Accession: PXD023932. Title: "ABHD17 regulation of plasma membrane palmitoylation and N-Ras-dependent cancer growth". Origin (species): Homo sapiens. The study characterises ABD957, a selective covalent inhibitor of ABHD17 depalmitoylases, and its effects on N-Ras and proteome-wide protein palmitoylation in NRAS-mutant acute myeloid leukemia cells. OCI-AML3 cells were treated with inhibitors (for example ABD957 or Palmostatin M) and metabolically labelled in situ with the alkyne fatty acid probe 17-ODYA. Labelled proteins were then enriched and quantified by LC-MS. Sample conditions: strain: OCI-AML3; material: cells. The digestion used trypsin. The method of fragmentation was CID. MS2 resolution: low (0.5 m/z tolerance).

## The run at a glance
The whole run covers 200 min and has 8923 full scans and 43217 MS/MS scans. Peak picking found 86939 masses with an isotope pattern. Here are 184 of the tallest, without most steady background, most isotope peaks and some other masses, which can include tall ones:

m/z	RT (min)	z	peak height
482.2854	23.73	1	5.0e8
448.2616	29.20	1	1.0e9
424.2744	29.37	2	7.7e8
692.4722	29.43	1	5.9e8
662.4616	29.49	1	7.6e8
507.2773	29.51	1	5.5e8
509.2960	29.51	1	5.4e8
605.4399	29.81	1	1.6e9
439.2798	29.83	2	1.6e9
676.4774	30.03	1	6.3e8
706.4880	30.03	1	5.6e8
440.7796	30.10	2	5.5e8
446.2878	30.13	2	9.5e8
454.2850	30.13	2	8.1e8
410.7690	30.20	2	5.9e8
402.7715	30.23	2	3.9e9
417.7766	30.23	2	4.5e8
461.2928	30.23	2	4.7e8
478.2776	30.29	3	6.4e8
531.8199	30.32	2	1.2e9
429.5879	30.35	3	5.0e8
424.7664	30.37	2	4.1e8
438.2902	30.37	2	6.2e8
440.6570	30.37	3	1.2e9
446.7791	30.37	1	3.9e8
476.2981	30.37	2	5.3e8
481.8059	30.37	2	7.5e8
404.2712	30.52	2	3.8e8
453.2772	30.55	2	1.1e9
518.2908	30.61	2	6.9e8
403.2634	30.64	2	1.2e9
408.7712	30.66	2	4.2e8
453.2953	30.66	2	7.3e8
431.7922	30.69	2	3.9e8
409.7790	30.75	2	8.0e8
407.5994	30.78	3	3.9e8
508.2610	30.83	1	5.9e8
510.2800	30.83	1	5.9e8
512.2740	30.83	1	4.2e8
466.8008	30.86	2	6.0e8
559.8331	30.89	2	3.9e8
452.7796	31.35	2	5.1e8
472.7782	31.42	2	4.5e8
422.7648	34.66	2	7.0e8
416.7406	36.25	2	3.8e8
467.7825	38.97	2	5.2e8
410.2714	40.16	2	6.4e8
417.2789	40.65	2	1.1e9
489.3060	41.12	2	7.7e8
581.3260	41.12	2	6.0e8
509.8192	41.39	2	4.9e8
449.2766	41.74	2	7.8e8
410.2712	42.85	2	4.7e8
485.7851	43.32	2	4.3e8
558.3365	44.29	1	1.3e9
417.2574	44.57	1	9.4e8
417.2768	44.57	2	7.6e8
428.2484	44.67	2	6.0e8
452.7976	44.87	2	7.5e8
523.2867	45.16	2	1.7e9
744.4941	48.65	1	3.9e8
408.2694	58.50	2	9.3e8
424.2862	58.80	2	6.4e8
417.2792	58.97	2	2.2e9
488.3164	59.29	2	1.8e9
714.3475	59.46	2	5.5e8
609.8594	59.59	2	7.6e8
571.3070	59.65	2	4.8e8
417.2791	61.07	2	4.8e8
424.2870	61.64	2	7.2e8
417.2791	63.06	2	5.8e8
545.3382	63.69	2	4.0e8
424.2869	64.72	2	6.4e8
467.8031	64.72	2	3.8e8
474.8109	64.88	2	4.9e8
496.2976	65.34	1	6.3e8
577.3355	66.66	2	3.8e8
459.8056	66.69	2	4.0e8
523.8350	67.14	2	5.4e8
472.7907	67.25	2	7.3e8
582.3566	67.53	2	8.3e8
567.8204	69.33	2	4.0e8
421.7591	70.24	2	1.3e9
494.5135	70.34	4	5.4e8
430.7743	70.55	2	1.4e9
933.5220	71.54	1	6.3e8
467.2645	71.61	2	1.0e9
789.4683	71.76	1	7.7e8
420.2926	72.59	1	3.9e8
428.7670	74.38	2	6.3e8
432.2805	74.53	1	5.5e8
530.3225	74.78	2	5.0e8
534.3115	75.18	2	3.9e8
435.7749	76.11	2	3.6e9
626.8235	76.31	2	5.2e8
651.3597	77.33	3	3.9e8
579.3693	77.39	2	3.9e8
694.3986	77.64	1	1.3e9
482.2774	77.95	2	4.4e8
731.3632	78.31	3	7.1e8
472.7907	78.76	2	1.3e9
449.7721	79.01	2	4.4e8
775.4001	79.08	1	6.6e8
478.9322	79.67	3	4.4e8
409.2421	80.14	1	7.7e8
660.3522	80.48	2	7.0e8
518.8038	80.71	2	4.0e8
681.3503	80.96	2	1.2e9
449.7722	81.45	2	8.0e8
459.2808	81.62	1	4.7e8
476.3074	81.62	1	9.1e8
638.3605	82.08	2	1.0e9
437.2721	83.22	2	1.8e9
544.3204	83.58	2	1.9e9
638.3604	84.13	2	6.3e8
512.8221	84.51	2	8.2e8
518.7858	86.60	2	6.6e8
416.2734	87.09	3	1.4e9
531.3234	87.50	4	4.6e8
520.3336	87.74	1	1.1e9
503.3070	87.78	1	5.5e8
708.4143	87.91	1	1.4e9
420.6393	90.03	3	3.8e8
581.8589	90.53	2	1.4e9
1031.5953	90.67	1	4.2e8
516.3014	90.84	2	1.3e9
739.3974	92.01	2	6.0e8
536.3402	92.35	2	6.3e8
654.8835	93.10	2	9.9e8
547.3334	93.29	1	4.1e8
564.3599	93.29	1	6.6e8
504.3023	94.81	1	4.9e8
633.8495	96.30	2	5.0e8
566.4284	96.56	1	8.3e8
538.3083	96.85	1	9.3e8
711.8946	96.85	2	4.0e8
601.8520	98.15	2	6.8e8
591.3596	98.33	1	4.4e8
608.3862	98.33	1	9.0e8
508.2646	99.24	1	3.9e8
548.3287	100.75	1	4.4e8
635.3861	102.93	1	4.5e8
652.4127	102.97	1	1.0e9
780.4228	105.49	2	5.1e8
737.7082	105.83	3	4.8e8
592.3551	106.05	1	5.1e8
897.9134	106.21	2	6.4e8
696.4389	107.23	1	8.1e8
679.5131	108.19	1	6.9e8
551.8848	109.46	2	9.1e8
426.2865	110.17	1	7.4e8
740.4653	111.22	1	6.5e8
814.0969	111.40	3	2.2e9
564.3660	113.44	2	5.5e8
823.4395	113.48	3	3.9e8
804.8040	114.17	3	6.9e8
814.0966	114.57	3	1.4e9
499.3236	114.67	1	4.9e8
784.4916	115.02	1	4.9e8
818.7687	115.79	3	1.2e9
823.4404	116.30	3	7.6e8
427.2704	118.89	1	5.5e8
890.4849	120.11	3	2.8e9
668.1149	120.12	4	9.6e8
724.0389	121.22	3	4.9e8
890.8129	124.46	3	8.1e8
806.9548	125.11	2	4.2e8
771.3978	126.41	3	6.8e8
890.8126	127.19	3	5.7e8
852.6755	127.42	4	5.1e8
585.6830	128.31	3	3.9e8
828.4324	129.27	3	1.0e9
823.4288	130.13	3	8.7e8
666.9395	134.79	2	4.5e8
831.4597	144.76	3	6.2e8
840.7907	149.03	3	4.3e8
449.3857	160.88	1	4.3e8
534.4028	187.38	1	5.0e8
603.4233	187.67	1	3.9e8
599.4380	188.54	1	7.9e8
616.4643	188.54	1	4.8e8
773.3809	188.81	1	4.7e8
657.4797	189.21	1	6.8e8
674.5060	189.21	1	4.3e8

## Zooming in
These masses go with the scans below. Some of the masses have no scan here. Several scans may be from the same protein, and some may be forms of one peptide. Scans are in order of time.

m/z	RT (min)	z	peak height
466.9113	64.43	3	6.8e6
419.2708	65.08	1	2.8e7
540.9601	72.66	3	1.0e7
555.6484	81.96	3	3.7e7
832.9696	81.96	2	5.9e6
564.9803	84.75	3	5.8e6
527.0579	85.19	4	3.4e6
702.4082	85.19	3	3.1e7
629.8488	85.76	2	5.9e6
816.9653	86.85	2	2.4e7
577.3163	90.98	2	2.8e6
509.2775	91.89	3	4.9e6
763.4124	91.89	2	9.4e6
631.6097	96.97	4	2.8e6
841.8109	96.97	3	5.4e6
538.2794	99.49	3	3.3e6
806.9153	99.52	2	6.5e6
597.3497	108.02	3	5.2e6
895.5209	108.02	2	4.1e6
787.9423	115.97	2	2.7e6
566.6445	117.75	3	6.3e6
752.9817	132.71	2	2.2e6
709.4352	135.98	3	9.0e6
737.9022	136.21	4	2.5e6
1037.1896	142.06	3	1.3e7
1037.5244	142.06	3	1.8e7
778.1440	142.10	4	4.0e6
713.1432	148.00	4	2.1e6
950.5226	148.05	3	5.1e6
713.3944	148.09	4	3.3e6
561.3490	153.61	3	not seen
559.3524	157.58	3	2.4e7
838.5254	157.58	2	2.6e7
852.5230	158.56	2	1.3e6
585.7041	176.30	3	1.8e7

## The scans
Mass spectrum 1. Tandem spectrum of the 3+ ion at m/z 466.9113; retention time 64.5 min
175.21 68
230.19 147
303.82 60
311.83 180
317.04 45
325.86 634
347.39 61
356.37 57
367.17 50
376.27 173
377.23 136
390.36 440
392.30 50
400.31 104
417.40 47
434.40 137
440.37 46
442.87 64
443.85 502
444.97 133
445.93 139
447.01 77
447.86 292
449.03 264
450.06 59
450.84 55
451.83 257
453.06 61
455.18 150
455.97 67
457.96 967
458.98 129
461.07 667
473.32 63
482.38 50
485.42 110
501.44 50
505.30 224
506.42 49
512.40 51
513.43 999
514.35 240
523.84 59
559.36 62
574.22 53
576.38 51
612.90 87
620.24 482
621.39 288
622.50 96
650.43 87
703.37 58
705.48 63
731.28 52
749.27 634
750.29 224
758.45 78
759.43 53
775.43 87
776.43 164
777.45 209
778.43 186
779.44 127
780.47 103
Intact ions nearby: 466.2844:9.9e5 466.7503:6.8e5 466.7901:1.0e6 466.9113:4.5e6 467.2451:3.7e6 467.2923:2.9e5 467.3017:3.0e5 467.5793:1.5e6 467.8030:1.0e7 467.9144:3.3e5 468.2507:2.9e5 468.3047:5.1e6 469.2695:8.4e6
Peak identities: 175.21 (y1), 325.86 (b4++), 390.36 (b5++), 400.31 (b2), 443.85 (y7++), 447.86 (b6++), 461.07 (precursor-H2O+++), 485.42 (a3), 505.30 (y4), 506.42 (y4 13C), 513.43 (b3), 514.35 (b3 13C), 612.90 (b9++), 620.24 (y5), 650.43 (b4), 749.27 (y6), 750.29 (y6 13C)
Ranking:
* (tmt)-LGIHEDST(fo)NR (confidence 0.50)
* (tmt)-LGIHEDS(fo)TNR (confidence 0.35)
* something unlisted (confidence 0.15)
From: Heat shock protein HSP 90-beta (HSP90AB1, P08238)

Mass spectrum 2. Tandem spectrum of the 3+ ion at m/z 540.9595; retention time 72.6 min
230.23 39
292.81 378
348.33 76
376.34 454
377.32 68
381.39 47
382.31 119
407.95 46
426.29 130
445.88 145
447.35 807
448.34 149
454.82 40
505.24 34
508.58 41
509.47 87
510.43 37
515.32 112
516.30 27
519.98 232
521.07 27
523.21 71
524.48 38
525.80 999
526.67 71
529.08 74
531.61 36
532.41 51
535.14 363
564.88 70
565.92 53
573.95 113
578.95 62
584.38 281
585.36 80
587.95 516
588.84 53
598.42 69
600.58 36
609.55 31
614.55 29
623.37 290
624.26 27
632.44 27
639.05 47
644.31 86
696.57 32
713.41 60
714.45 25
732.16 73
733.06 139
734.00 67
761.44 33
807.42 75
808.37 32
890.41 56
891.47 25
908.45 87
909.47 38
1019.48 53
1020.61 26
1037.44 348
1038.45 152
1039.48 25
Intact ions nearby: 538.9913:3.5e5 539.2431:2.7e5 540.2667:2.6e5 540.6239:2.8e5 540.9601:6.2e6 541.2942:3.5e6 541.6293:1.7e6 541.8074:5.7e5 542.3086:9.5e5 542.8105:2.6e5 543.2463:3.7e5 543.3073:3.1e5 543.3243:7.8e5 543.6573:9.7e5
Peak identities: 292.81 (y3++), 376.34 (y1), 377.32 (y1 13C), 407.95 (y5++), 426.29 (y9+++), 445.88 (b6-H2O++), 447.35 (y2), 448.34 (y2 13C), 454.82 (b6++), 515.32 (b3), 516.30 (b3 13C), 535.14 (precursor-H2O+++), 584.38 (y3), 585.36 (y3 13C), 587.95 (b8++), 623.37 (b9++), 639.05 (y9++), 644.31 (b4), 713.41 (y4), 714.45 (y4 13C), 807.42 (b5), 808.37 (b5 13C), 890.41 (b6-H2O), 891.47 (b6-H2O 13C), 908.45 (b6), 909.47 (b6 13C), 1019.48 (b7-H2O), 1020.61 (b7-H2O 13C), 1037.44 (b7), 1038.45 (b7 13C)
Ranking:
* (tmt)-DAVT(fo)YTEHAK(tmt) (confidence 0.85)
* (tmt)-DAVTYT(fo)EHAK(tmt) (confidence 0.05)
From: Histone H4 (H4C1, P62805)

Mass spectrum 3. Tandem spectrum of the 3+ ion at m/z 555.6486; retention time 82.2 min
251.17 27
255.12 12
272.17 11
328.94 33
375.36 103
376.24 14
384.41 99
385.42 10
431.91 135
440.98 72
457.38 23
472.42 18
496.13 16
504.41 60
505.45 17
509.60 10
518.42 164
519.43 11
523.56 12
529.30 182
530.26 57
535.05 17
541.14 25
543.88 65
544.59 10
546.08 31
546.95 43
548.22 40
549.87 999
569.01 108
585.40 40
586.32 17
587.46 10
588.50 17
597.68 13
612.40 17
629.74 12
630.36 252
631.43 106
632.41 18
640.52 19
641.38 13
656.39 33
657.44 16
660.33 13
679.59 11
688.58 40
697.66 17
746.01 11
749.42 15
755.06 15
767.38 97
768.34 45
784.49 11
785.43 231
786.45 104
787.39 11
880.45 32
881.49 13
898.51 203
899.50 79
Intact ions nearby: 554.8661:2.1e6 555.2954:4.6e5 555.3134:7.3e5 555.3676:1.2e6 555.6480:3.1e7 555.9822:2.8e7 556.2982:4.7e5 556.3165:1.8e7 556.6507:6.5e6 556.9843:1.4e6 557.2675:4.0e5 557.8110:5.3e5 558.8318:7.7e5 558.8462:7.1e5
Peak identities: 375.36 (y7-H2O++), 384.41 (y7++), 431.91 (y8-H2O++), 457.38 (b2), 518.42 (b7++), 529.30 (y5), 530.26 (y5 13C), 549.87 (precursor-H2O+++), 569.01 (b8++), 585.40 (b3), 586.32 (b3 13C), 630.36 (y6), 631.43 (y6 13C), 656.39 (b4), 657.44 (b4 13C), 767.38 (y7), 785.43 (b5), 786.45 (b5 13C), 880.45 (y8), 881.49 (y8 13C), 898.51 (b6), 899.50 (b6 13C)
Ranking:
* (tmt)-VQQAELHTGSLPR (confidence 0.99)
From: Acetyl-CoA carboxylase 1 (ACACA, Q13085)

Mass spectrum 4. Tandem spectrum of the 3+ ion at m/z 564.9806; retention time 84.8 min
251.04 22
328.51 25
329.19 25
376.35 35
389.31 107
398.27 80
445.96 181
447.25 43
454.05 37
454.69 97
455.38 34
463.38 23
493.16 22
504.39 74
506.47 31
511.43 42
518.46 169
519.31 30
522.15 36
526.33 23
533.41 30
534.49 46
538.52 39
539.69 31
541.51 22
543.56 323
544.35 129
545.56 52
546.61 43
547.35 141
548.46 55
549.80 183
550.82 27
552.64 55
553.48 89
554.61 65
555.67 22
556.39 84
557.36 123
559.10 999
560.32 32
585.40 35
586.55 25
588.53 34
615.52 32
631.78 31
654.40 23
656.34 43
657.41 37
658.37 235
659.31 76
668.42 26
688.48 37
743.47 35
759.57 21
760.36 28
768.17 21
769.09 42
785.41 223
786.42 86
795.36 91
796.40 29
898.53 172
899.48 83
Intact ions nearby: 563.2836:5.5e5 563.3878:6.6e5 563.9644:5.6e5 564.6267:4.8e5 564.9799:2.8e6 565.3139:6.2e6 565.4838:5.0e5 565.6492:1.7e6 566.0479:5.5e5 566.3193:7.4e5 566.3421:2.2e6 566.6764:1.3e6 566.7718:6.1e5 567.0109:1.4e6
Compared with scan 3, this peptide measures about 28.00 Da heavier. Shared peaks include that scan's b3, b4, b5, b6 and b7++. Moved by the same mass, divided by the ion's charge: that scan's y5 to 557.36, y6 to 658.37, y7 to 795.36, y7++ to 398.27.
Peak identities: 329.19 (b1), 389.31 (y7-H2O++), 398.27 (y7++), 445.96 (y8-H2O++), 454.69 (y8++), 518.46 (b7++), 557.36 (y5), 559.10 (precursor-H2O+++), 585.40 (b3), 656.34 (b4), 658.37 (y6), 659.31 (y6 13C), 785.41 (b5), 786.42 (b5 13C), 795.36 (y7), 796.40 (y7 13C), 898.53 (b6), 899.48 (b6 13C)
Ranking:
* (tmt)-VQQAELHTGS(fo)LPR (confidence 0.65)
* (tmt)-VQQAELHT(fo)GSLPR (confidence 0.20)
* something unlisted (confidence 0.15)
From: Acetyl-CoA carboxylase 1 (ACACA, Q13085)

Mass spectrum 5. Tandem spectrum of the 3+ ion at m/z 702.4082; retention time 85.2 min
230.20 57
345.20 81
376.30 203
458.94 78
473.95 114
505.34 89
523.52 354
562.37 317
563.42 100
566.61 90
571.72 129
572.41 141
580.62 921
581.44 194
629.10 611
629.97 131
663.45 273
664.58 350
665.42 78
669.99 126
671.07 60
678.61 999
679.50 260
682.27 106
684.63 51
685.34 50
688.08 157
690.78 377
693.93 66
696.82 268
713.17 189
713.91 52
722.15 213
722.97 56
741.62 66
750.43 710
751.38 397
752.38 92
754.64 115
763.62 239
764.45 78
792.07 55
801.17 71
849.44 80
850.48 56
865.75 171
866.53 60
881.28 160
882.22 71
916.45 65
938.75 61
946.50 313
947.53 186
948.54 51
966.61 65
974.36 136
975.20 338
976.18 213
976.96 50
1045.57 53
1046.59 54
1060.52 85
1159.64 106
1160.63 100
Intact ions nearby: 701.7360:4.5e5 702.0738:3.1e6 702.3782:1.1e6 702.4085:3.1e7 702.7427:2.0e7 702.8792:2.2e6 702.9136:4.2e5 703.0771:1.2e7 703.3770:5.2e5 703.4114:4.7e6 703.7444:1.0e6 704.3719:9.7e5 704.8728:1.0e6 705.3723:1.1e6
Peak identities: 345.20 (b1), 376.30 (y1), 458.94 (b4++), 473.95 (y7++), 505.34 (y2), 523.52 (b5++), 562.37 (y3), 563.42 (y3 13C), 580.62 (b6++), 629.10 (b7++), 663.45 (y4), 678.61 (b8++), 696.82 (precursor-H2O+++), 713.17 (b9-H2O++), 722.15 (b9++), 750.43 (y5), 751.38 (y5 13C), 763.62 (b10-H2O++), 792.07 (b11-H2O++), 801.17 (b11++), 849.44 (y6), 850.48 (y6 13C), 865.75 (b12++), 881.28 (y12++), 946.50 (y7), 947.53 (y7 13C), 1045.57 (b5), 1060.52 (y8), 1159.64 (b6)
Ranking:
* (tmt)-DK(tmt)ITENPVSTGEK(tmt) (confidence 0.99)
From: ICOS ligand (ICOSLG, O75144)

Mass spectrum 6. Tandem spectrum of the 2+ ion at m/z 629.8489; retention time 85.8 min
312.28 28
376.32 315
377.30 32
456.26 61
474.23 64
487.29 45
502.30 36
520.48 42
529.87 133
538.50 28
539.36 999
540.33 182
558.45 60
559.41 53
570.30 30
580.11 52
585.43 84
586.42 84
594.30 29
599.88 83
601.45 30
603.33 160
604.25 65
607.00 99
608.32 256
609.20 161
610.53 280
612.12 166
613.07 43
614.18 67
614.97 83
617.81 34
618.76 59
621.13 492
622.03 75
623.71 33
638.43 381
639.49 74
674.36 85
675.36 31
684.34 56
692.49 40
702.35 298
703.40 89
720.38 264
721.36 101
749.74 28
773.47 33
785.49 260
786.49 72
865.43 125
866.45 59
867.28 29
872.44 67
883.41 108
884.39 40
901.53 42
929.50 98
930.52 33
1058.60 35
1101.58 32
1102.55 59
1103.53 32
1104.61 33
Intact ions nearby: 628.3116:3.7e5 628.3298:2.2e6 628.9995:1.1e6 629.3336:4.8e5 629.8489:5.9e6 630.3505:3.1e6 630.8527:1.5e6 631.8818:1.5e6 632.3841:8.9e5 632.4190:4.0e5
Peak identities: 312.28 (b3-H2O), 376.32 (y1), 377.30 (y1 13C), 456.26 (b5-H2O), 474.23 (b5), 529.87 (y7++), 539.36 (y2), 540.33 (y2 13C), 603.33 (b6-H2O), 604.25 (b6-H2O 13C), 621.13 (precursor-H2O++), 638.43 (y3), 639.49 (y3 13C), 702.35 (b7-H2O), 703.40 (b7-H2O 13C), 720.38 (b7), 721.36 (b7 13C), 785.49 (y4), 786.49 (y4 13C), 865.43 (b8-H2O), 866.45 (b8-H2O 13C), 872.44 (y5), 883.41 (b8), 884.39 (b8 13C), 929.50 (y6), 930.52 (y6 13C), 1058.60 (y7)
Ranking:
* VTEGSFVYK(tmt) (confidence 0.99)
From: Rab GDP dissociation inhibitor beta (GDI2, P50395)

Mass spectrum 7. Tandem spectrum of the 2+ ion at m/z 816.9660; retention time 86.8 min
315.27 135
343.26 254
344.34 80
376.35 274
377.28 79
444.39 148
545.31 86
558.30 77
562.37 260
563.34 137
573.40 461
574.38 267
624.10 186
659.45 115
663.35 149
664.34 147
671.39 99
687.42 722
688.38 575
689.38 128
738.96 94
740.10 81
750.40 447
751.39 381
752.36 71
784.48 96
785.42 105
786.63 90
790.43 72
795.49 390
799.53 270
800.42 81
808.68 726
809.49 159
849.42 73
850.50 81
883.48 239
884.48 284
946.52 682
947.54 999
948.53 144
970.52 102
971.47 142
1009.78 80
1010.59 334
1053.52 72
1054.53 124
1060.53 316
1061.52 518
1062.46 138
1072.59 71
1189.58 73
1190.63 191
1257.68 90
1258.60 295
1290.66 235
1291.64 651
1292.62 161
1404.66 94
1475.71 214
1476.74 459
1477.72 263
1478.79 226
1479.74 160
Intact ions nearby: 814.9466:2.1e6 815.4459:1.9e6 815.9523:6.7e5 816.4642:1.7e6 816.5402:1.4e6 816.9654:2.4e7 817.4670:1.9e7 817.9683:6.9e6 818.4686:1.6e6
Relative to scan 5, this peptide measures about 472.29 Da lighter. The peaks in common include that scan's y1, y3, y4, y5, y6, y7 and y8. Moved by the same mass: scan 5's b5 to 573.40 (b3 here), b6 to 687.42 (b4 here).
Peak identities: 315.27 (a1), 343.26 (b1), 376.35 (y1), 377.28 (y1 13C), 444.39 (b2), 545.31 (a3 or y3-NH3), 562.37 (y3), 573.40 (b3), 659.45 (a4), 663.35 (y4), 687.42 (b4), 750.40 (y5), 784.48 (b5), 849.42 (y6), 883.48 (b6), 946.52 (y7), 970.52 (b7), 1053.52 (b8-H2O), 1054.53 (b8-NH3), 1060.53 (y8), 1189.58 (y9), 1257.68 (b10), 1290.66 (y10)
Ranking:
* (tmt)-ITENPVSTGEK(tmt) (confidence 0.99)
From: ICOS ligand (ICOSLG, O75144)

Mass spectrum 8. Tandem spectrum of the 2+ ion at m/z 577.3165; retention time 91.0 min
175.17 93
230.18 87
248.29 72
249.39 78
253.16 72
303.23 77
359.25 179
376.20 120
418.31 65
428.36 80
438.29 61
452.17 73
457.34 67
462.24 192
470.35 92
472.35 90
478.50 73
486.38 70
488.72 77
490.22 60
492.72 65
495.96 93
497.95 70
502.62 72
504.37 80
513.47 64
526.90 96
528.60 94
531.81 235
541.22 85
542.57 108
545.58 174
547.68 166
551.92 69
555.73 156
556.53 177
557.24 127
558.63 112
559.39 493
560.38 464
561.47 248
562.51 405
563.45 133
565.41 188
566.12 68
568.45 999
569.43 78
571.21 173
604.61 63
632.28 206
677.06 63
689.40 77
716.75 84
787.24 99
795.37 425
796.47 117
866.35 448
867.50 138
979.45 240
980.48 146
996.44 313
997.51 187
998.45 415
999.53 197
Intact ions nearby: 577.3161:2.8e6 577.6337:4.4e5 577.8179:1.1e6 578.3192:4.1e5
Peak identities: 175.17 (y1), 359.25 (y3 or b1), 472.35 (b2), 568.45 (precursor-H2O++), 632.28 (b3), 795.37 (y6), 796.47 (y6 13C), 866.35 (b5), 867.50 (b5 13C), 979.45 (b6), 980.48 (b6 13C)
Ranking:
* (tmt)-EIC(cam)YALR (confidence 0.95)
From: Cobalamin trafficking protein CblD (MMADHC, Q9H3L0)

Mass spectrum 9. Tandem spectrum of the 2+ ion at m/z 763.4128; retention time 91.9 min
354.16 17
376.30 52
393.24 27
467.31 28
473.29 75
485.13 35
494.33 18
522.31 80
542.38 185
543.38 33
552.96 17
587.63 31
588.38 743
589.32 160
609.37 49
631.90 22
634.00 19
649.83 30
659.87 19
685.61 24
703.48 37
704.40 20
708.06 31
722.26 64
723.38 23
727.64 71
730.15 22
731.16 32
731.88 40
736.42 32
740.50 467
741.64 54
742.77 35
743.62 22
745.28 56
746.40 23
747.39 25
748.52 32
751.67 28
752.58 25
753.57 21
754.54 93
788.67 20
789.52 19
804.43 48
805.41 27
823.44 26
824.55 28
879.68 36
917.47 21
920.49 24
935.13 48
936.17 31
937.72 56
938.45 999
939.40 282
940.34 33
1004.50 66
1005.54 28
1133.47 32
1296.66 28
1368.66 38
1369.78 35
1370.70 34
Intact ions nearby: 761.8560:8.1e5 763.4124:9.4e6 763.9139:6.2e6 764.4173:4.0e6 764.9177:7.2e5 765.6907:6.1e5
Peak identities: 376.30 (y1), 393.24 (b1), 473.29 (y2-H2O), 494.33 (a2), 522.31 (b2), 588.38 (y3), 589.32 (y3 13C), 609.37 (b3), 703.48 (y4), 754.54 (precursor-H2O++), 804.43 (y5), 823.44 (b5), 917.47 (y6), 920.49 (b6-H2O), 938.45 (b6), 939.40 (b6 13C), 1004.50 (y7), 1005.54 (y7 13C)
Ranking:
* (tmt)-YESLTDPS(fo)K(tmt) (confidence 0.90)
From: Heat shock protein HSP 90-beta (HSP90AB1, P08238) (or a close relative)

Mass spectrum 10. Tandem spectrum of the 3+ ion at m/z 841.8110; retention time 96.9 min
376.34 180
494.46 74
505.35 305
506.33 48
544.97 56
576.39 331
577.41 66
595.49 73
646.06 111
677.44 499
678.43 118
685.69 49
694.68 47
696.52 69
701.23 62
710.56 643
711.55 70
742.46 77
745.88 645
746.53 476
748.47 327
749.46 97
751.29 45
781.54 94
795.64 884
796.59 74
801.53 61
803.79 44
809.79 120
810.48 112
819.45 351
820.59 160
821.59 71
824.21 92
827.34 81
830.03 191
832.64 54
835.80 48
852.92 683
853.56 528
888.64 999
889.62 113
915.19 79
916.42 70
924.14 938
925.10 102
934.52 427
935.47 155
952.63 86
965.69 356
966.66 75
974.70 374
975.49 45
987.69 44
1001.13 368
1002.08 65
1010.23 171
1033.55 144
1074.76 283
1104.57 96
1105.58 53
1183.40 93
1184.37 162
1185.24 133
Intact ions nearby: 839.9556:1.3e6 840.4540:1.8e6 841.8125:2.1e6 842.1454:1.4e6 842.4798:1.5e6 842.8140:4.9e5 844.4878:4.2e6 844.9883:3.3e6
Peak identities: 376.34 (y1), 494.46 (b5++), 505.35 (y2), 506.33 (y2 13C), 544.97 (b6++), 576.39 (y3), 577.41 (y3 13C), 595.49 (b7++), 646.06 (b8++), 677.44 (y4), 678.43 (y4 13C), 710.56 (b9++), 745.88 (b10++), 748.47 (y5), 749.46 (y5 13C), 795.64 (b11++), 819.45 (y6), 820.59 (y6 13C), 852.92 (b12++), 888.64 (b13++), 915.19 (b14-H2O++), 924.14 (b14++), 934.52 (y7), 935.47 (y7 13C), 965.69 (b15-H2O++), 974.70 (b15++), 987.69 (b5), 1001.13 (b16-H2O++), 1010.23 (b16++), 1033.55 (y8), 1074.76 (b17++), 1104.57 (y9), 1105.58 (y9 13C)
Ranking:
* (tmt)-TLK(tmt)GETTTEAVDAATAEK(tmt) (confidence 0.99)
From: Immunoglobulin G-binding protein G (spg, P06654, Streptococcus sp.), a common contaminant

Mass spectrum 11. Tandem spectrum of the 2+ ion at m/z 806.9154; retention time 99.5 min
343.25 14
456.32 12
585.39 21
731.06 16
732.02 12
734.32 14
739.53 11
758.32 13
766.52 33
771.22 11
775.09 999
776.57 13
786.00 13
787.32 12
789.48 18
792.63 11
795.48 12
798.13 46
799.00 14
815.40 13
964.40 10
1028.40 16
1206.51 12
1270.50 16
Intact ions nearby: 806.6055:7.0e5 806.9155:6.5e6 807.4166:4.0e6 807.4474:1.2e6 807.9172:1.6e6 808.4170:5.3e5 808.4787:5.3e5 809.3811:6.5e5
Peak identities: 343.25 (b1), 456.32 (b2), 585.39 (b3), 815.40 (b5)
Ranking:
* (tmt)-LLETESFQM(ox)NR (confidence 0.90)
From: Acetyl-CoA carboxylase 1 (ACACA, Q13085)

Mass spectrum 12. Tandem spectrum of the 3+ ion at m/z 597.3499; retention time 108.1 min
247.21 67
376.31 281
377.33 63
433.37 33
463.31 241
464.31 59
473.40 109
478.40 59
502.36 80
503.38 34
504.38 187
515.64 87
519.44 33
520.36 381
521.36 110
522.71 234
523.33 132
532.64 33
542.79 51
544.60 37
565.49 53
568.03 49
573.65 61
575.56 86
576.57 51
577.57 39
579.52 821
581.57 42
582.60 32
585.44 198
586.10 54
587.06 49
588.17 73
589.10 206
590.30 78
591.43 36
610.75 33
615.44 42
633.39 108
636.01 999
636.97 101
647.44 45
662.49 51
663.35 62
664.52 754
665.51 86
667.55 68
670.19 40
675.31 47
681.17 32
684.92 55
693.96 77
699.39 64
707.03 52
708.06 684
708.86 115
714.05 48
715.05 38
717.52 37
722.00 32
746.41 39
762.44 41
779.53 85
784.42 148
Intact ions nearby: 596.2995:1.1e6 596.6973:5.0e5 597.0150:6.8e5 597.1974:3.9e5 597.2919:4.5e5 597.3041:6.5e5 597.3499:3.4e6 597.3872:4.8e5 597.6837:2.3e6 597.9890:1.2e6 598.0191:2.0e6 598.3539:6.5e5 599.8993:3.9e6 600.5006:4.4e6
Peak identities: 376.31 (y1), 377.33 (y1 13C), 463.31 (y2), 473.40 (b6++), 502.36 (y3-H2O), 520.36 (y3), 521.36 (y3 13C), 522.71 (b7++), 579.52 (b8++), 615.44 (y4-H2O), 633.39 (y4), 636.01 (b9++), 664.52 (b10++), 708.06 (b11++)
Ranking:
* (tmt)-EESEQIVLIGSK(tmt) (confidence 0.99)
From: Tyrosine-protein kinase SYK (SYK, P43405)

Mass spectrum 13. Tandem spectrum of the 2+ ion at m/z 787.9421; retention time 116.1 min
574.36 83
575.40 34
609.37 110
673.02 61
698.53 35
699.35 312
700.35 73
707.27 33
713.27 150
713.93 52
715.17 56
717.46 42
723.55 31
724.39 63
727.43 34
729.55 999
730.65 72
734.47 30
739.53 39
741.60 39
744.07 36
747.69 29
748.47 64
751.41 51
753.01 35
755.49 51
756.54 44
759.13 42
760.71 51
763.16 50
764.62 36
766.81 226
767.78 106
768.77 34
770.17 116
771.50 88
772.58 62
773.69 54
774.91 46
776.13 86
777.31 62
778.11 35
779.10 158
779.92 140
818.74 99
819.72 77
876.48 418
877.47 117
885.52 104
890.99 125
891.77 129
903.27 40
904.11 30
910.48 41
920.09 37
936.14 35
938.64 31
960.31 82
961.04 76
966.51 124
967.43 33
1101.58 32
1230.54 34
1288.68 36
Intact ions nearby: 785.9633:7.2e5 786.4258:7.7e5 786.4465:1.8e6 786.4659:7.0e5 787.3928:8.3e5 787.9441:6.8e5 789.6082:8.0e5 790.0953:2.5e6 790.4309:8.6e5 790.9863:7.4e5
Peak identities: 609.37 (b4), 699.35 (y7), 700.35 (y7 13C), 779.10 (precursor-H2O++), 876.48 (b7), 877.47 (b7 13C), 966.51 (y10), 967.43 (y10 13C), 1101.58 (b10), 1230.54 (b11), 1288.68 (y13)
Ranking:
* (tmt)-GPPQGPLPGAENIV (confidence 0.90)
From: RING finger protein 24 (RNF24, Q9Y225)

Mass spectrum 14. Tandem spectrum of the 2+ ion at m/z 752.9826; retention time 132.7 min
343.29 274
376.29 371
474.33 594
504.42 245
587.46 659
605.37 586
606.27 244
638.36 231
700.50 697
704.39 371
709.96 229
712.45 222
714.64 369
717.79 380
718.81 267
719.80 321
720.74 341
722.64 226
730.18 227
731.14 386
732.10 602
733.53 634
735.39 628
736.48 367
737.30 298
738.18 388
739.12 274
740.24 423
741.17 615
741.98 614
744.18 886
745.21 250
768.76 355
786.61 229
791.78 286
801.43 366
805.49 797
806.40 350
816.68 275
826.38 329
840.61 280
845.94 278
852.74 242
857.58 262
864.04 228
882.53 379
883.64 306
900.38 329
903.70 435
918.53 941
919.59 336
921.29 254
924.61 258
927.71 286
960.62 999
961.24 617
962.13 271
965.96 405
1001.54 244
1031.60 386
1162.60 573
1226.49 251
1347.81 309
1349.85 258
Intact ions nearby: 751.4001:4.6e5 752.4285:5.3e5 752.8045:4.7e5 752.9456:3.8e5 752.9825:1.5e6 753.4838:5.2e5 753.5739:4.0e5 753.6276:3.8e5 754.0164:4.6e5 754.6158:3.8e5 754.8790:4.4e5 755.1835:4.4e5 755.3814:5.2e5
Peak identities: 343.29 (b1), 376.29 (y1), 474.33 (b2), 504.42 (y2), 587.46 (b3), 605.37 (y3), 606.27 (y3 13C), 700.50 (b4), 704.39 (y4), 744.18 (precursor-H2O++), 801.43 (b5), 805.49 (y5), 806.40 (y5 13C), 882.53 (b6-H2O), 918.53 (y6), 919.59 (y6 13C), 1001.54 (b7), 1031.60 (y7), 1162.60 (y8)
Ranking:
* (tmt)-LMILTVTQK(tmt) (confidence 0.99)
From: Cobalamin trafficking protein CblD (MMADHC, Q9H3L0)

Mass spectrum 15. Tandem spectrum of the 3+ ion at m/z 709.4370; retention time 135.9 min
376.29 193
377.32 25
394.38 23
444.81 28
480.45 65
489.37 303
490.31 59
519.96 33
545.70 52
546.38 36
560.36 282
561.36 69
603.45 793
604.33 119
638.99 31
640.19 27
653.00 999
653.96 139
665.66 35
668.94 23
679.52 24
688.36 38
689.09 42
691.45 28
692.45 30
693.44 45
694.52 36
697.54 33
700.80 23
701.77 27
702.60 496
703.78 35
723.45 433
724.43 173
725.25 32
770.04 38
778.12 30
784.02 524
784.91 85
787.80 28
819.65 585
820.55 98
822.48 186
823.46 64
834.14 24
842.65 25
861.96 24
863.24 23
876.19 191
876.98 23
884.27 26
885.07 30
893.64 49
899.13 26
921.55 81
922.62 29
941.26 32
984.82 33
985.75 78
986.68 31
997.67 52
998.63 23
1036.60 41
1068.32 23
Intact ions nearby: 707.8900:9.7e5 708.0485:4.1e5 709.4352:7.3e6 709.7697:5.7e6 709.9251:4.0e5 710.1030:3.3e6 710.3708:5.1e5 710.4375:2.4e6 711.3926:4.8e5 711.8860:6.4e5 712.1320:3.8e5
Peak identities: 376.29 (y1), 377.32 (y1 13C), 489.37 (y2), 490.31 (y2 13C), 560.36 (y3), 561.36 (y3 13C), 603.45 (b7++), 653.00 (b8++), 688.36 (b2), 702.60 (b9++), 723.45 (y4), 724.43 (y4 13C), 784.02 (b10++), 819.65 (b11++), 822.48 (y5), 823.46 (y5 13C), 876.19 (b12++), 921.55 (y6), 922.62 (y6 13C), 1036.60 (y7)
Ranking:
* (tmt)-K(tmt)TVTAMDVVYALK(tmt) (confidence 0.99)
From: Histone H4 (H4C1, P62805)

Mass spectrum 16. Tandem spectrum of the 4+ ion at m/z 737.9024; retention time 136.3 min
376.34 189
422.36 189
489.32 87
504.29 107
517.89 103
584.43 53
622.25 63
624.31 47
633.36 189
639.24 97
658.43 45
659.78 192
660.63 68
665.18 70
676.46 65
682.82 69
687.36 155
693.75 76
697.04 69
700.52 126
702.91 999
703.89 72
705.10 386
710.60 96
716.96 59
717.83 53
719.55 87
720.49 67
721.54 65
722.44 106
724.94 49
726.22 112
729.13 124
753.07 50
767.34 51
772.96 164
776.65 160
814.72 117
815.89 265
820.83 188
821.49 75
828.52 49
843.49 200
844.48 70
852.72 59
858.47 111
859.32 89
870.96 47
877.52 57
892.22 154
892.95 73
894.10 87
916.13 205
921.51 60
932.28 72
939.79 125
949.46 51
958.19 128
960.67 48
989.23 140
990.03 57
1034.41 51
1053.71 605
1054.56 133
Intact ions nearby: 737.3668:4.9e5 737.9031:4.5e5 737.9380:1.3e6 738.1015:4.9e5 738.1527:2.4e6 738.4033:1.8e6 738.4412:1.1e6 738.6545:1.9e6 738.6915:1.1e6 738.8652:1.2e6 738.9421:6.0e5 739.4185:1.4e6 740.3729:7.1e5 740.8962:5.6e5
Peak identities: no assignments
Ranking: not identified

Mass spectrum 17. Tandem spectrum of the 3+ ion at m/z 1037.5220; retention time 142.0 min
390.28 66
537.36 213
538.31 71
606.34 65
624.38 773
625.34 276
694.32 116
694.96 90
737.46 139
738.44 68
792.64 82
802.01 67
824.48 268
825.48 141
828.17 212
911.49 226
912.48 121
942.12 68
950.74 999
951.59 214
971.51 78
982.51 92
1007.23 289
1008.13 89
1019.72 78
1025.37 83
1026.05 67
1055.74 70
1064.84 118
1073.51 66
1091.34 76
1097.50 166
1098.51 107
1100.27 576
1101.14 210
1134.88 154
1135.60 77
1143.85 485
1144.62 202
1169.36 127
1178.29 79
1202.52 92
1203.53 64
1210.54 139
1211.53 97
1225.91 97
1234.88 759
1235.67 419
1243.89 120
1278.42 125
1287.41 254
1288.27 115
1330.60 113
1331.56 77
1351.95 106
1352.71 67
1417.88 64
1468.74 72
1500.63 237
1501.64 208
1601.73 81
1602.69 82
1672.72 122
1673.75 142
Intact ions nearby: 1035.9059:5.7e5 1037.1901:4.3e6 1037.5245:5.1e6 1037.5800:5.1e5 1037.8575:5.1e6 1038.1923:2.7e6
Peak identities: 390.28 (y3), 537.36 (y4), 538.31 (y4 13C), 606.34 (y5-H2O), 624.38 (y5), 625.34 (y5 13C), 694.32 (b11++), 737.46 (y6), 738.44 (y6 13C), 792.64 (b13-H2O++), 824.48 (y7), 825.48 (y7 13C), 828.17 (b14-H2O++), 911.49 (y8), 912.48 (y8 13C), 950.74 (b16++), 982.51 (y9), 1007.23 (b17++), 1064.84 (b18++), 1073.51 (b8), 1097.50 (y10), 1098.51 (y10 13C), 1100.27 (b19++), 1134.88 (b20-H2O++), 1143.85 (b20++), 1178.29 (b21-H2O++), 1202.52 (b9), 1203.53 (b9 13C), 1210.54 (y11), 1211.53 (y11 13C), 1234.88 (b22-H2O++), 1243.89 (b22++), 1278.42 (b23-H2O++), 1287.41 (b23++), 1330.60 (b10), 1331.56 (b10 13C), 1351.95 (b24-H2O++), 1417.88 (b25++), 1500.63 (b12), 1501.64 (b12 13C), 1601.73 (b13), 1602.69 (b13 13C), 1672.72 (b14), 1673.75 (b14 13C)
Ranking:
* (tmt)-VLSGQDDEEQGLTAQVLDASSLSFNTR at M+1 (confidence 0.40)
* (tmt)-VLSGQDDEEQ(deam)GLTAQVLDASSLSFNTR (confidence 0.30)
* (tmt)-VLSGQDDEEQGLTAQ(deam)VLDASSLSFNTR (confidence 0.05)
* something unlisted (confidence 0.25)
From: Vesicle transport protein SFT2A (SFT2D1, Q8WV19), if the peptide is right

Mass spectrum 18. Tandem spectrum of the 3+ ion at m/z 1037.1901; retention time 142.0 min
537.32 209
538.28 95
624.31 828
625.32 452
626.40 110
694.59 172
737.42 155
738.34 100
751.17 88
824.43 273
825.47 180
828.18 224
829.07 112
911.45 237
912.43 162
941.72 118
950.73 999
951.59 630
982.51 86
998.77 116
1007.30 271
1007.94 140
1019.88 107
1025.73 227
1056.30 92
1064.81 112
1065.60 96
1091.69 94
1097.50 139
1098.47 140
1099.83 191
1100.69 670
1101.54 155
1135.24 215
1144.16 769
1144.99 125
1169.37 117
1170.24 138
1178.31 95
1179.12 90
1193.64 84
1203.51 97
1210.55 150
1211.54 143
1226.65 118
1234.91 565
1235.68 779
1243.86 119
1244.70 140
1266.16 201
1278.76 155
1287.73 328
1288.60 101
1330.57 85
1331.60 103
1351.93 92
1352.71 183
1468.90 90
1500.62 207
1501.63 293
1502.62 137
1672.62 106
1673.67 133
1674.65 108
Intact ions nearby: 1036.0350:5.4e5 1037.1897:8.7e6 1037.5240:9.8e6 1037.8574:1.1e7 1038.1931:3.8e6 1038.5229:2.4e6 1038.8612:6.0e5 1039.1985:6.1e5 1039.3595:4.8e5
Peak identities: 537.32 (y4), 538.28 (y4 13C), 624.31 (y5), 625.32 (y5 13C), 737.42 (y6), 824.43 (y7), 825.47 (y7 13C), 911.45 (y8), 912.43 (y8 13C), 941.72 (b16-H2O++), 950.73 (b16++), 982.51 (y9), 1007.30 (b17++), 1064.81 (b18++), 1097.50 (y10), 1178.31 (b21-H2O++), 1210.55 (y11), 1211.54 (y11 13C), 1234.91 (b22-H2O++), 1243.86 (b22++), 1330.57 (b10), 1500.62 (b12)
Ranking:
* (tmt)-VLSGQDDEEQGLTAQVLDASSLSFNTR (confidence 0.90)
From: Vesicle transport protein SFT2A (SFT2D1, Q8WV19)

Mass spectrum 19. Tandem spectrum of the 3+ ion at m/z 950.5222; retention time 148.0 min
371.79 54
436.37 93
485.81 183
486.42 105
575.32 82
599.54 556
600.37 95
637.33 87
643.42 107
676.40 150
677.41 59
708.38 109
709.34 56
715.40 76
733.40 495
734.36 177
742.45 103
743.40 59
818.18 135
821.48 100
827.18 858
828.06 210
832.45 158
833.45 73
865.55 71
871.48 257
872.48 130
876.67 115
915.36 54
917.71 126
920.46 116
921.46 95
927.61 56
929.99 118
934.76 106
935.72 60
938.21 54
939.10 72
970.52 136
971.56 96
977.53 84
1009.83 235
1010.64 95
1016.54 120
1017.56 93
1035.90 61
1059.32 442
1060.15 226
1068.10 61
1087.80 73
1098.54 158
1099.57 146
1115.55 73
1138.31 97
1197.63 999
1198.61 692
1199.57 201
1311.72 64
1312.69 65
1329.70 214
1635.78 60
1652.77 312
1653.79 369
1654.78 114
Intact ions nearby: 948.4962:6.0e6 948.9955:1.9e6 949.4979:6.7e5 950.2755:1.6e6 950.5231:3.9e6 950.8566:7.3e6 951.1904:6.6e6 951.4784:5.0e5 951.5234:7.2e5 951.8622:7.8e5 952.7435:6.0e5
Peak identities: 371.79 (b6++), 436.37 (b7++), 485.81 (b8++), 575.32 (y5), 599.54 (b10++), 643.42 (b5), 676.40 (y6), 677.41 (y6 13C), 715.40 (y7-H2O), 733.40 (y7), 734.36 (y7 13C), 742.45 (b6), 743.40 (b6 13C), 827.18 (y16++), 832.45 (y8), 833.45 (y8 13C), 871.48 (b7), 872.48 (b7 13C), 876.67 (y17++), 917.71 (b16++), 927.61 (y9-H2O), 970.52 (b8), 971.56 (b8 13C), 1009.83 (b18++), 1016.54 (y10), 1017.56 (y10 13C), 1059.32 (b19++), 1087.80 (b20++), 1098.54 (b9), 1115.55 (y11), 1138.31 (b21++), 1197.63 (b10), 1198.61 (b10 13C), 1311.72 (y13), 1312.69 (y13 13C), 1329.70 (b25-H2O++ or b25-NH3++), 1635.78 (b14), 1652.77 (y16), 1653.79 (y16 13C)
Ranking:
* (tmt)-SPTGAVEVQVPEDPVVALVGTDATLR (confidence 0.99)
From: CD276 antigen (CD276, Q5ZPR3)

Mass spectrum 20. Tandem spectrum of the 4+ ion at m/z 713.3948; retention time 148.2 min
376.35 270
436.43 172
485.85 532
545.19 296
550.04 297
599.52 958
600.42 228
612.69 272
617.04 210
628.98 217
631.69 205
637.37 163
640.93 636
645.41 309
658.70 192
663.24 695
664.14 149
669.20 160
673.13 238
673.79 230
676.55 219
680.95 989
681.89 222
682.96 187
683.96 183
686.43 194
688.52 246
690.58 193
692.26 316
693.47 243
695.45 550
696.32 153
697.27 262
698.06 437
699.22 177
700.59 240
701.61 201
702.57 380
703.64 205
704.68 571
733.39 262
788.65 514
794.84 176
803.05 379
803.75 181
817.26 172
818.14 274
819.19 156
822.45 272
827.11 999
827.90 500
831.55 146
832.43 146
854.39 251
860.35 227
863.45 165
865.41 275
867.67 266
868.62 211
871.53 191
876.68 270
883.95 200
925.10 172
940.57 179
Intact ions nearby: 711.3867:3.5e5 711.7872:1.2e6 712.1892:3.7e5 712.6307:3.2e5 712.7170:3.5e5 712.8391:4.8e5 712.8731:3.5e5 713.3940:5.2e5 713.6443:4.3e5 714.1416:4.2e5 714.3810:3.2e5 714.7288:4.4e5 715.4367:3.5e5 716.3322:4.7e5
Peak identities: 676.55 (y6), 733.39 (y7), 827.11 (y16++), 871.53 (b7), 876.68 (y17++), 940.57 (y18++)
Ranking:
* (tmt)-SPTGAVEVQVPEDPVVALVGTDATLR at M+1 (confidence 0.65)
* something unlisted (confidence 0.35)
From: CD276 antigen (CD276, Q5ZPR3), if the peptide is right

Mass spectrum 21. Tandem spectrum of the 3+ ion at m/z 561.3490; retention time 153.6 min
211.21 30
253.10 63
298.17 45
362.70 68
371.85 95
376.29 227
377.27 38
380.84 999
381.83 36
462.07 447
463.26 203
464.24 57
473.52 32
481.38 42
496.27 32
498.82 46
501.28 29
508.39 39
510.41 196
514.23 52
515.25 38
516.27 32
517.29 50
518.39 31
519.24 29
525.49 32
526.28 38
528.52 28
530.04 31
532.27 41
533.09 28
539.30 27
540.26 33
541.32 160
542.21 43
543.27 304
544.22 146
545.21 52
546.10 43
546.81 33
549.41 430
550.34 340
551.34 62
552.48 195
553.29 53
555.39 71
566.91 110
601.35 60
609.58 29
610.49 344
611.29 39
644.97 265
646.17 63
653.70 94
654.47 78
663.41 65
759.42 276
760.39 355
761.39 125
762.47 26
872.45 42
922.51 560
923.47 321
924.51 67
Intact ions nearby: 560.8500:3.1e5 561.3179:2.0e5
Peak identities: 376.29 (y1), 380.84 (y5++), 462.07 (b6++ or y6++), 463.26 (y2), 464.24 (y2 13C), 510.41 (b7++), 532.27 (y3-H2O), 550.34 (y3), 551.34 (y3 13C), 566.91 (b8++), 610.49 (b9++), 644.97 (b10-H2O++ or y10-NH3++), 653.70 (y10++ or b10++), 663.41 (y4), 759.42 (b5), 760.39 (y5), 761.39 (y5 13C), 922.51 (b6)
Ranking:
* (tmt)-FLGVLYPLSSK(tmt) (confidence 0.99)
From: S-geranylgeranyl-glutathione receptor P2RY8 (P2RY8, Q86VZ1)

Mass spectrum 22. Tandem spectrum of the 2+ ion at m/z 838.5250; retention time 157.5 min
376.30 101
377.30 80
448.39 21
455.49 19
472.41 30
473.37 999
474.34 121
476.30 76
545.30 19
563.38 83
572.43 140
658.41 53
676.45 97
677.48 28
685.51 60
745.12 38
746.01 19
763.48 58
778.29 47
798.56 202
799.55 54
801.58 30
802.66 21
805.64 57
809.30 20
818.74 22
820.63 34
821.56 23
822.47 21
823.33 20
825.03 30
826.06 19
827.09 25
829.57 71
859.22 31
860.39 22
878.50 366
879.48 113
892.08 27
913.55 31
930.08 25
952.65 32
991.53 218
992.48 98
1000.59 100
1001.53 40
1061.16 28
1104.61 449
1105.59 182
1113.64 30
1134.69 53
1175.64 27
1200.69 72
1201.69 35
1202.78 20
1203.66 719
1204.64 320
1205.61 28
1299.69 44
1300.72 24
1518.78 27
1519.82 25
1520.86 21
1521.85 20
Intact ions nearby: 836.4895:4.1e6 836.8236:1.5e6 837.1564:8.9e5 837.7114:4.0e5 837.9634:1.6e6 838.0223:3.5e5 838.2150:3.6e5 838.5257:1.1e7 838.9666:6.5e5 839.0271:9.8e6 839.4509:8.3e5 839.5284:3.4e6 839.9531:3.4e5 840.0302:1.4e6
Peak identities: 376.30 (y1), 377.30 (b1), 473.37 (y2), 474.34 (y2 13C), 476.30 (b2), 545.30 (b3-H2O), 563.38 (b3), 572.43 (y3), 658.41 (b4-H2O), 676.45 (b4), 677.48 (b4 13C), 685.51 (y4), 763.48 (b5), 798.56 (y5), 799.55 (y5 13C), 829.57 (precursor-H2O++), 878.50 (b6), 879.48 (b6 13C), 913.55 (y6), 991.53 (b7), 992.48 (b7 13C), 1000.59 (y7), 1001.53 (y7 13C), 1104.61 (b8), 1105.59 (b8 13C), 1113.64 (y8), 1200.69 (y9), 1201.69 (y9 13C), 1203.66 (b9), 1204.64 (b9 13C)
Ranking:
* (tmt)-FVSISDLLVPK(tmt) (confidence 0.99)
From: Rab GDP dissociation inhibitor beta (GDI2, P50395)

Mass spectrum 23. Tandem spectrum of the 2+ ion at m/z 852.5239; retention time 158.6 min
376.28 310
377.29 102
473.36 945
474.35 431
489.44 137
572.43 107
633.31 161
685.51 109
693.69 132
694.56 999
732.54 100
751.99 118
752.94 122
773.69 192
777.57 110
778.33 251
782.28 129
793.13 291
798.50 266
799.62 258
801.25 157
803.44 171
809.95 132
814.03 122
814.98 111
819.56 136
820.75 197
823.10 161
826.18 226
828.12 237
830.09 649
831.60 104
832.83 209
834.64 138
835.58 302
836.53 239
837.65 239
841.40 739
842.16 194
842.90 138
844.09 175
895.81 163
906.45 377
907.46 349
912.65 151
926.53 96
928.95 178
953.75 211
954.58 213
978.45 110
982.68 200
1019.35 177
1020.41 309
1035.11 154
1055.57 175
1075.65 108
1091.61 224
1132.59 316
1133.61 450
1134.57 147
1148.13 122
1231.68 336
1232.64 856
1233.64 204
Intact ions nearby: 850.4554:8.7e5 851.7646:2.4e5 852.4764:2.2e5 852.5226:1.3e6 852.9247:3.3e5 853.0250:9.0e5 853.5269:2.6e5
Against scan 22, this peptide measures about 28.00 Da heavier. Shared peaks include scan 22's y1, y2, y3, y4 and y5. Moved by the same mass: scan 22's b6 to 906.45, b8 to 1132.59, b9 to 1231.68.
Peak identities: 376.28 (y1), 473.36 (y2), 572.43 (y3), 685.51 (y4), 798.50 (y5), 906.45 (b6), 1132.59 (b8), 1231.68 (b9)
Ranking:
* (tmt)-FVS(fo)ISDLLVPK(tmt) (confidence 0.60)
* (tmt)-FVSIS(fo)DLLVPK(tmt) (confidence 0.30)
* something unlisted (confidence 0.10)
From: Rab GDP dissociation inhibitor beta (GDI2, P50395)

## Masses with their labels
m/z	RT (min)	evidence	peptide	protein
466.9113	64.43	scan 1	(tmt)-LGIHEDST(fo)NR (site uncertain)	HSP90AB1
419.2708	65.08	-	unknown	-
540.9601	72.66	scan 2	(tmt)-DAVT(fo)YTEHAK(tmt) (site uncertain)	H4C1
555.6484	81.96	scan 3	(tmt)-VQQAELHTGSLPR	ACACA
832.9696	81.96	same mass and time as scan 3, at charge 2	(tmt)-VQQAELHTGSLPR	ACACA
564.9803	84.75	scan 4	(tmt)-VQQAELHTGS(fo)LPR (site uncertain)	ACACA
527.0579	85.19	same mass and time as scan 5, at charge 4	(tmt)-DK(tmt)ITENPVSTGEK(tmt)	ICOSLG
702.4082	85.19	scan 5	(tmt)-DK(tmt)ITENPVSTGEK(tmt)	ICOSLG
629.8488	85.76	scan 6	VTEGSFVYK(tmt)	GDI2
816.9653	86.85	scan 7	(tmt)-ITENPVSTGEK(tmt)	ICOSLG
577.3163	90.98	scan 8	(tmt)-EIC(cam)YALR	MMADHC
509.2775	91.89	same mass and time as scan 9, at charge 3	(tmt)-YESLTDPS(fo)K(tmt)	HSP90AB1 (or a close relative)
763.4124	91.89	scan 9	(tmt)-YESLTDPS(fo)K(tmt)	HSP90AB1 (or a close relative)
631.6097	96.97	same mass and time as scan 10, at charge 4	(tmt)-TLK(tmt)GETTTEAVDAATAEK(tmt)	spg of Streptococcus sp., a contaminant
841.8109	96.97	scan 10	(tmt)-TLK(tmt)GETTTEAVDAATAEK(tmt)	spg of Streptococcus sp., a contaminant
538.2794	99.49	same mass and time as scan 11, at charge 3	(tmt)-LLETESFQM(ox)NR	ACACA
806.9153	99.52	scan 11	(tmt)-LLETESFQM(ox)NR	ACACA
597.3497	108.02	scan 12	(tmt)-EESEQIVLIGSK(tmt)	SYK
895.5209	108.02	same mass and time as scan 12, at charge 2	(tmt)-EESEQIVLIGSK(tmt)	SYK
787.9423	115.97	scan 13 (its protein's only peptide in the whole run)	(tmt)-GPPQGPLPGAENIV	RNF24 (rests on one peptide)
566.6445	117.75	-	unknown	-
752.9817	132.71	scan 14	(tmt)-LMILTVTQK(tmt)	MMADHC
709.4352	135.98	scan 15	(tmt)-K(tmt)TVTAMDVVYALK(tmt)	H4C1
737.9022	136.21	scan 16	unknown	-
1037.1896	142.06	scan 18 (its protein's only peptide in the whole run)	(tmt)-VLSGQDDEEQGLTAQVLDASSLSFNTR	SFT2D1 (rests on one peptide)
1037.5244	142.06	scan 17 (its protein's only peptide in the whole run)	(tmt)-VLSGQDDEEQGLTAQVLDASSLSFNTR at M+1 (only a guess)	SFT2D1, if the peptide is right (rests on one peptide)
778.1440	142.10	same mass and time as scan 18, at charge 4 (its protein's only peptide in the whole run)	(tmt)-VLSGQDDEEQGLTAQVLDASSLSFNTR	SFT2D1 (rests on one peptide)
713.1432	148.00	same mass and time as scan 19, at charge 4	(tmt)-SPTGAVEVQVPEDPVVALVGTDATLR	CD276
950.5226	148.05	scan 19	(tmt)-SPTGAVEVQVPEDPVVALVGTDATLR	CD276
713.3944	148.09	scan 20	(tmt)-SPTGAVEVQVPEDPVVALVGTDATLR at M+1 (uncertain)	CD276, if the peptide is right
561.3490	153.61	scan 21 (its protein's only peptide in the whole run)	(tmt)-FLGVLYPLSSK(tmt)	P2RY8 (rests on one peptide)
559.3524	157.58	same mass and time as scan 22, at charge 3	(tmt)-FVSISDLLVPK(tmt)	GDI2
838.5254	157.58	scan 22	(tmt)-FVSISDLLVPK(tmt)	GDI2
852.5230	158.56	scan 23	(tmt)-FVS(fo)ISDLLVPK(tmt) (site uncertain)	GDI2
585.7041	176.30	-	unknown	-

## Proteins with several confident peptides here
- Scans 1 and 9: 2 peptides of Heat shock protein HSP 90-beta (HSP90AB1, P08238). These scans cover residues 56-64 and 439-448 of its 724 residues. 1 of the peptides could also come from a close relative.
- Scans 2 and 15: 2 peptides of Histone H4 (H4C1, P62805). These scans cover residues 69-78 and 80-92 of its 103 residues.
- Scans 3, 4 and 11: 2 peptides of Acetyl-CoA carboxylase 1 (ACACA, Q13085). These scans cover residues 597-607 and 826-838 of its 2346 residues.
- Scans 5 and 7: 2 peptides of ICOS ligand (ICOSLG, O75144). These scans cover residues 240-252 of its 302 residues.
- Scans 6, 22 and 23: 2 peptides of Rab GDP dissociation inhibitor beta (GDI2, P50395). These scans cover residues 104-112 and 380-390 of its 445 residues.
- Scans 8 and 14: 2 peptides of Cobalamin trafficking protein CblD (MMADHC, Q9H3L0). These scans cover residues 173-181 and 210-216 of its 296 residues.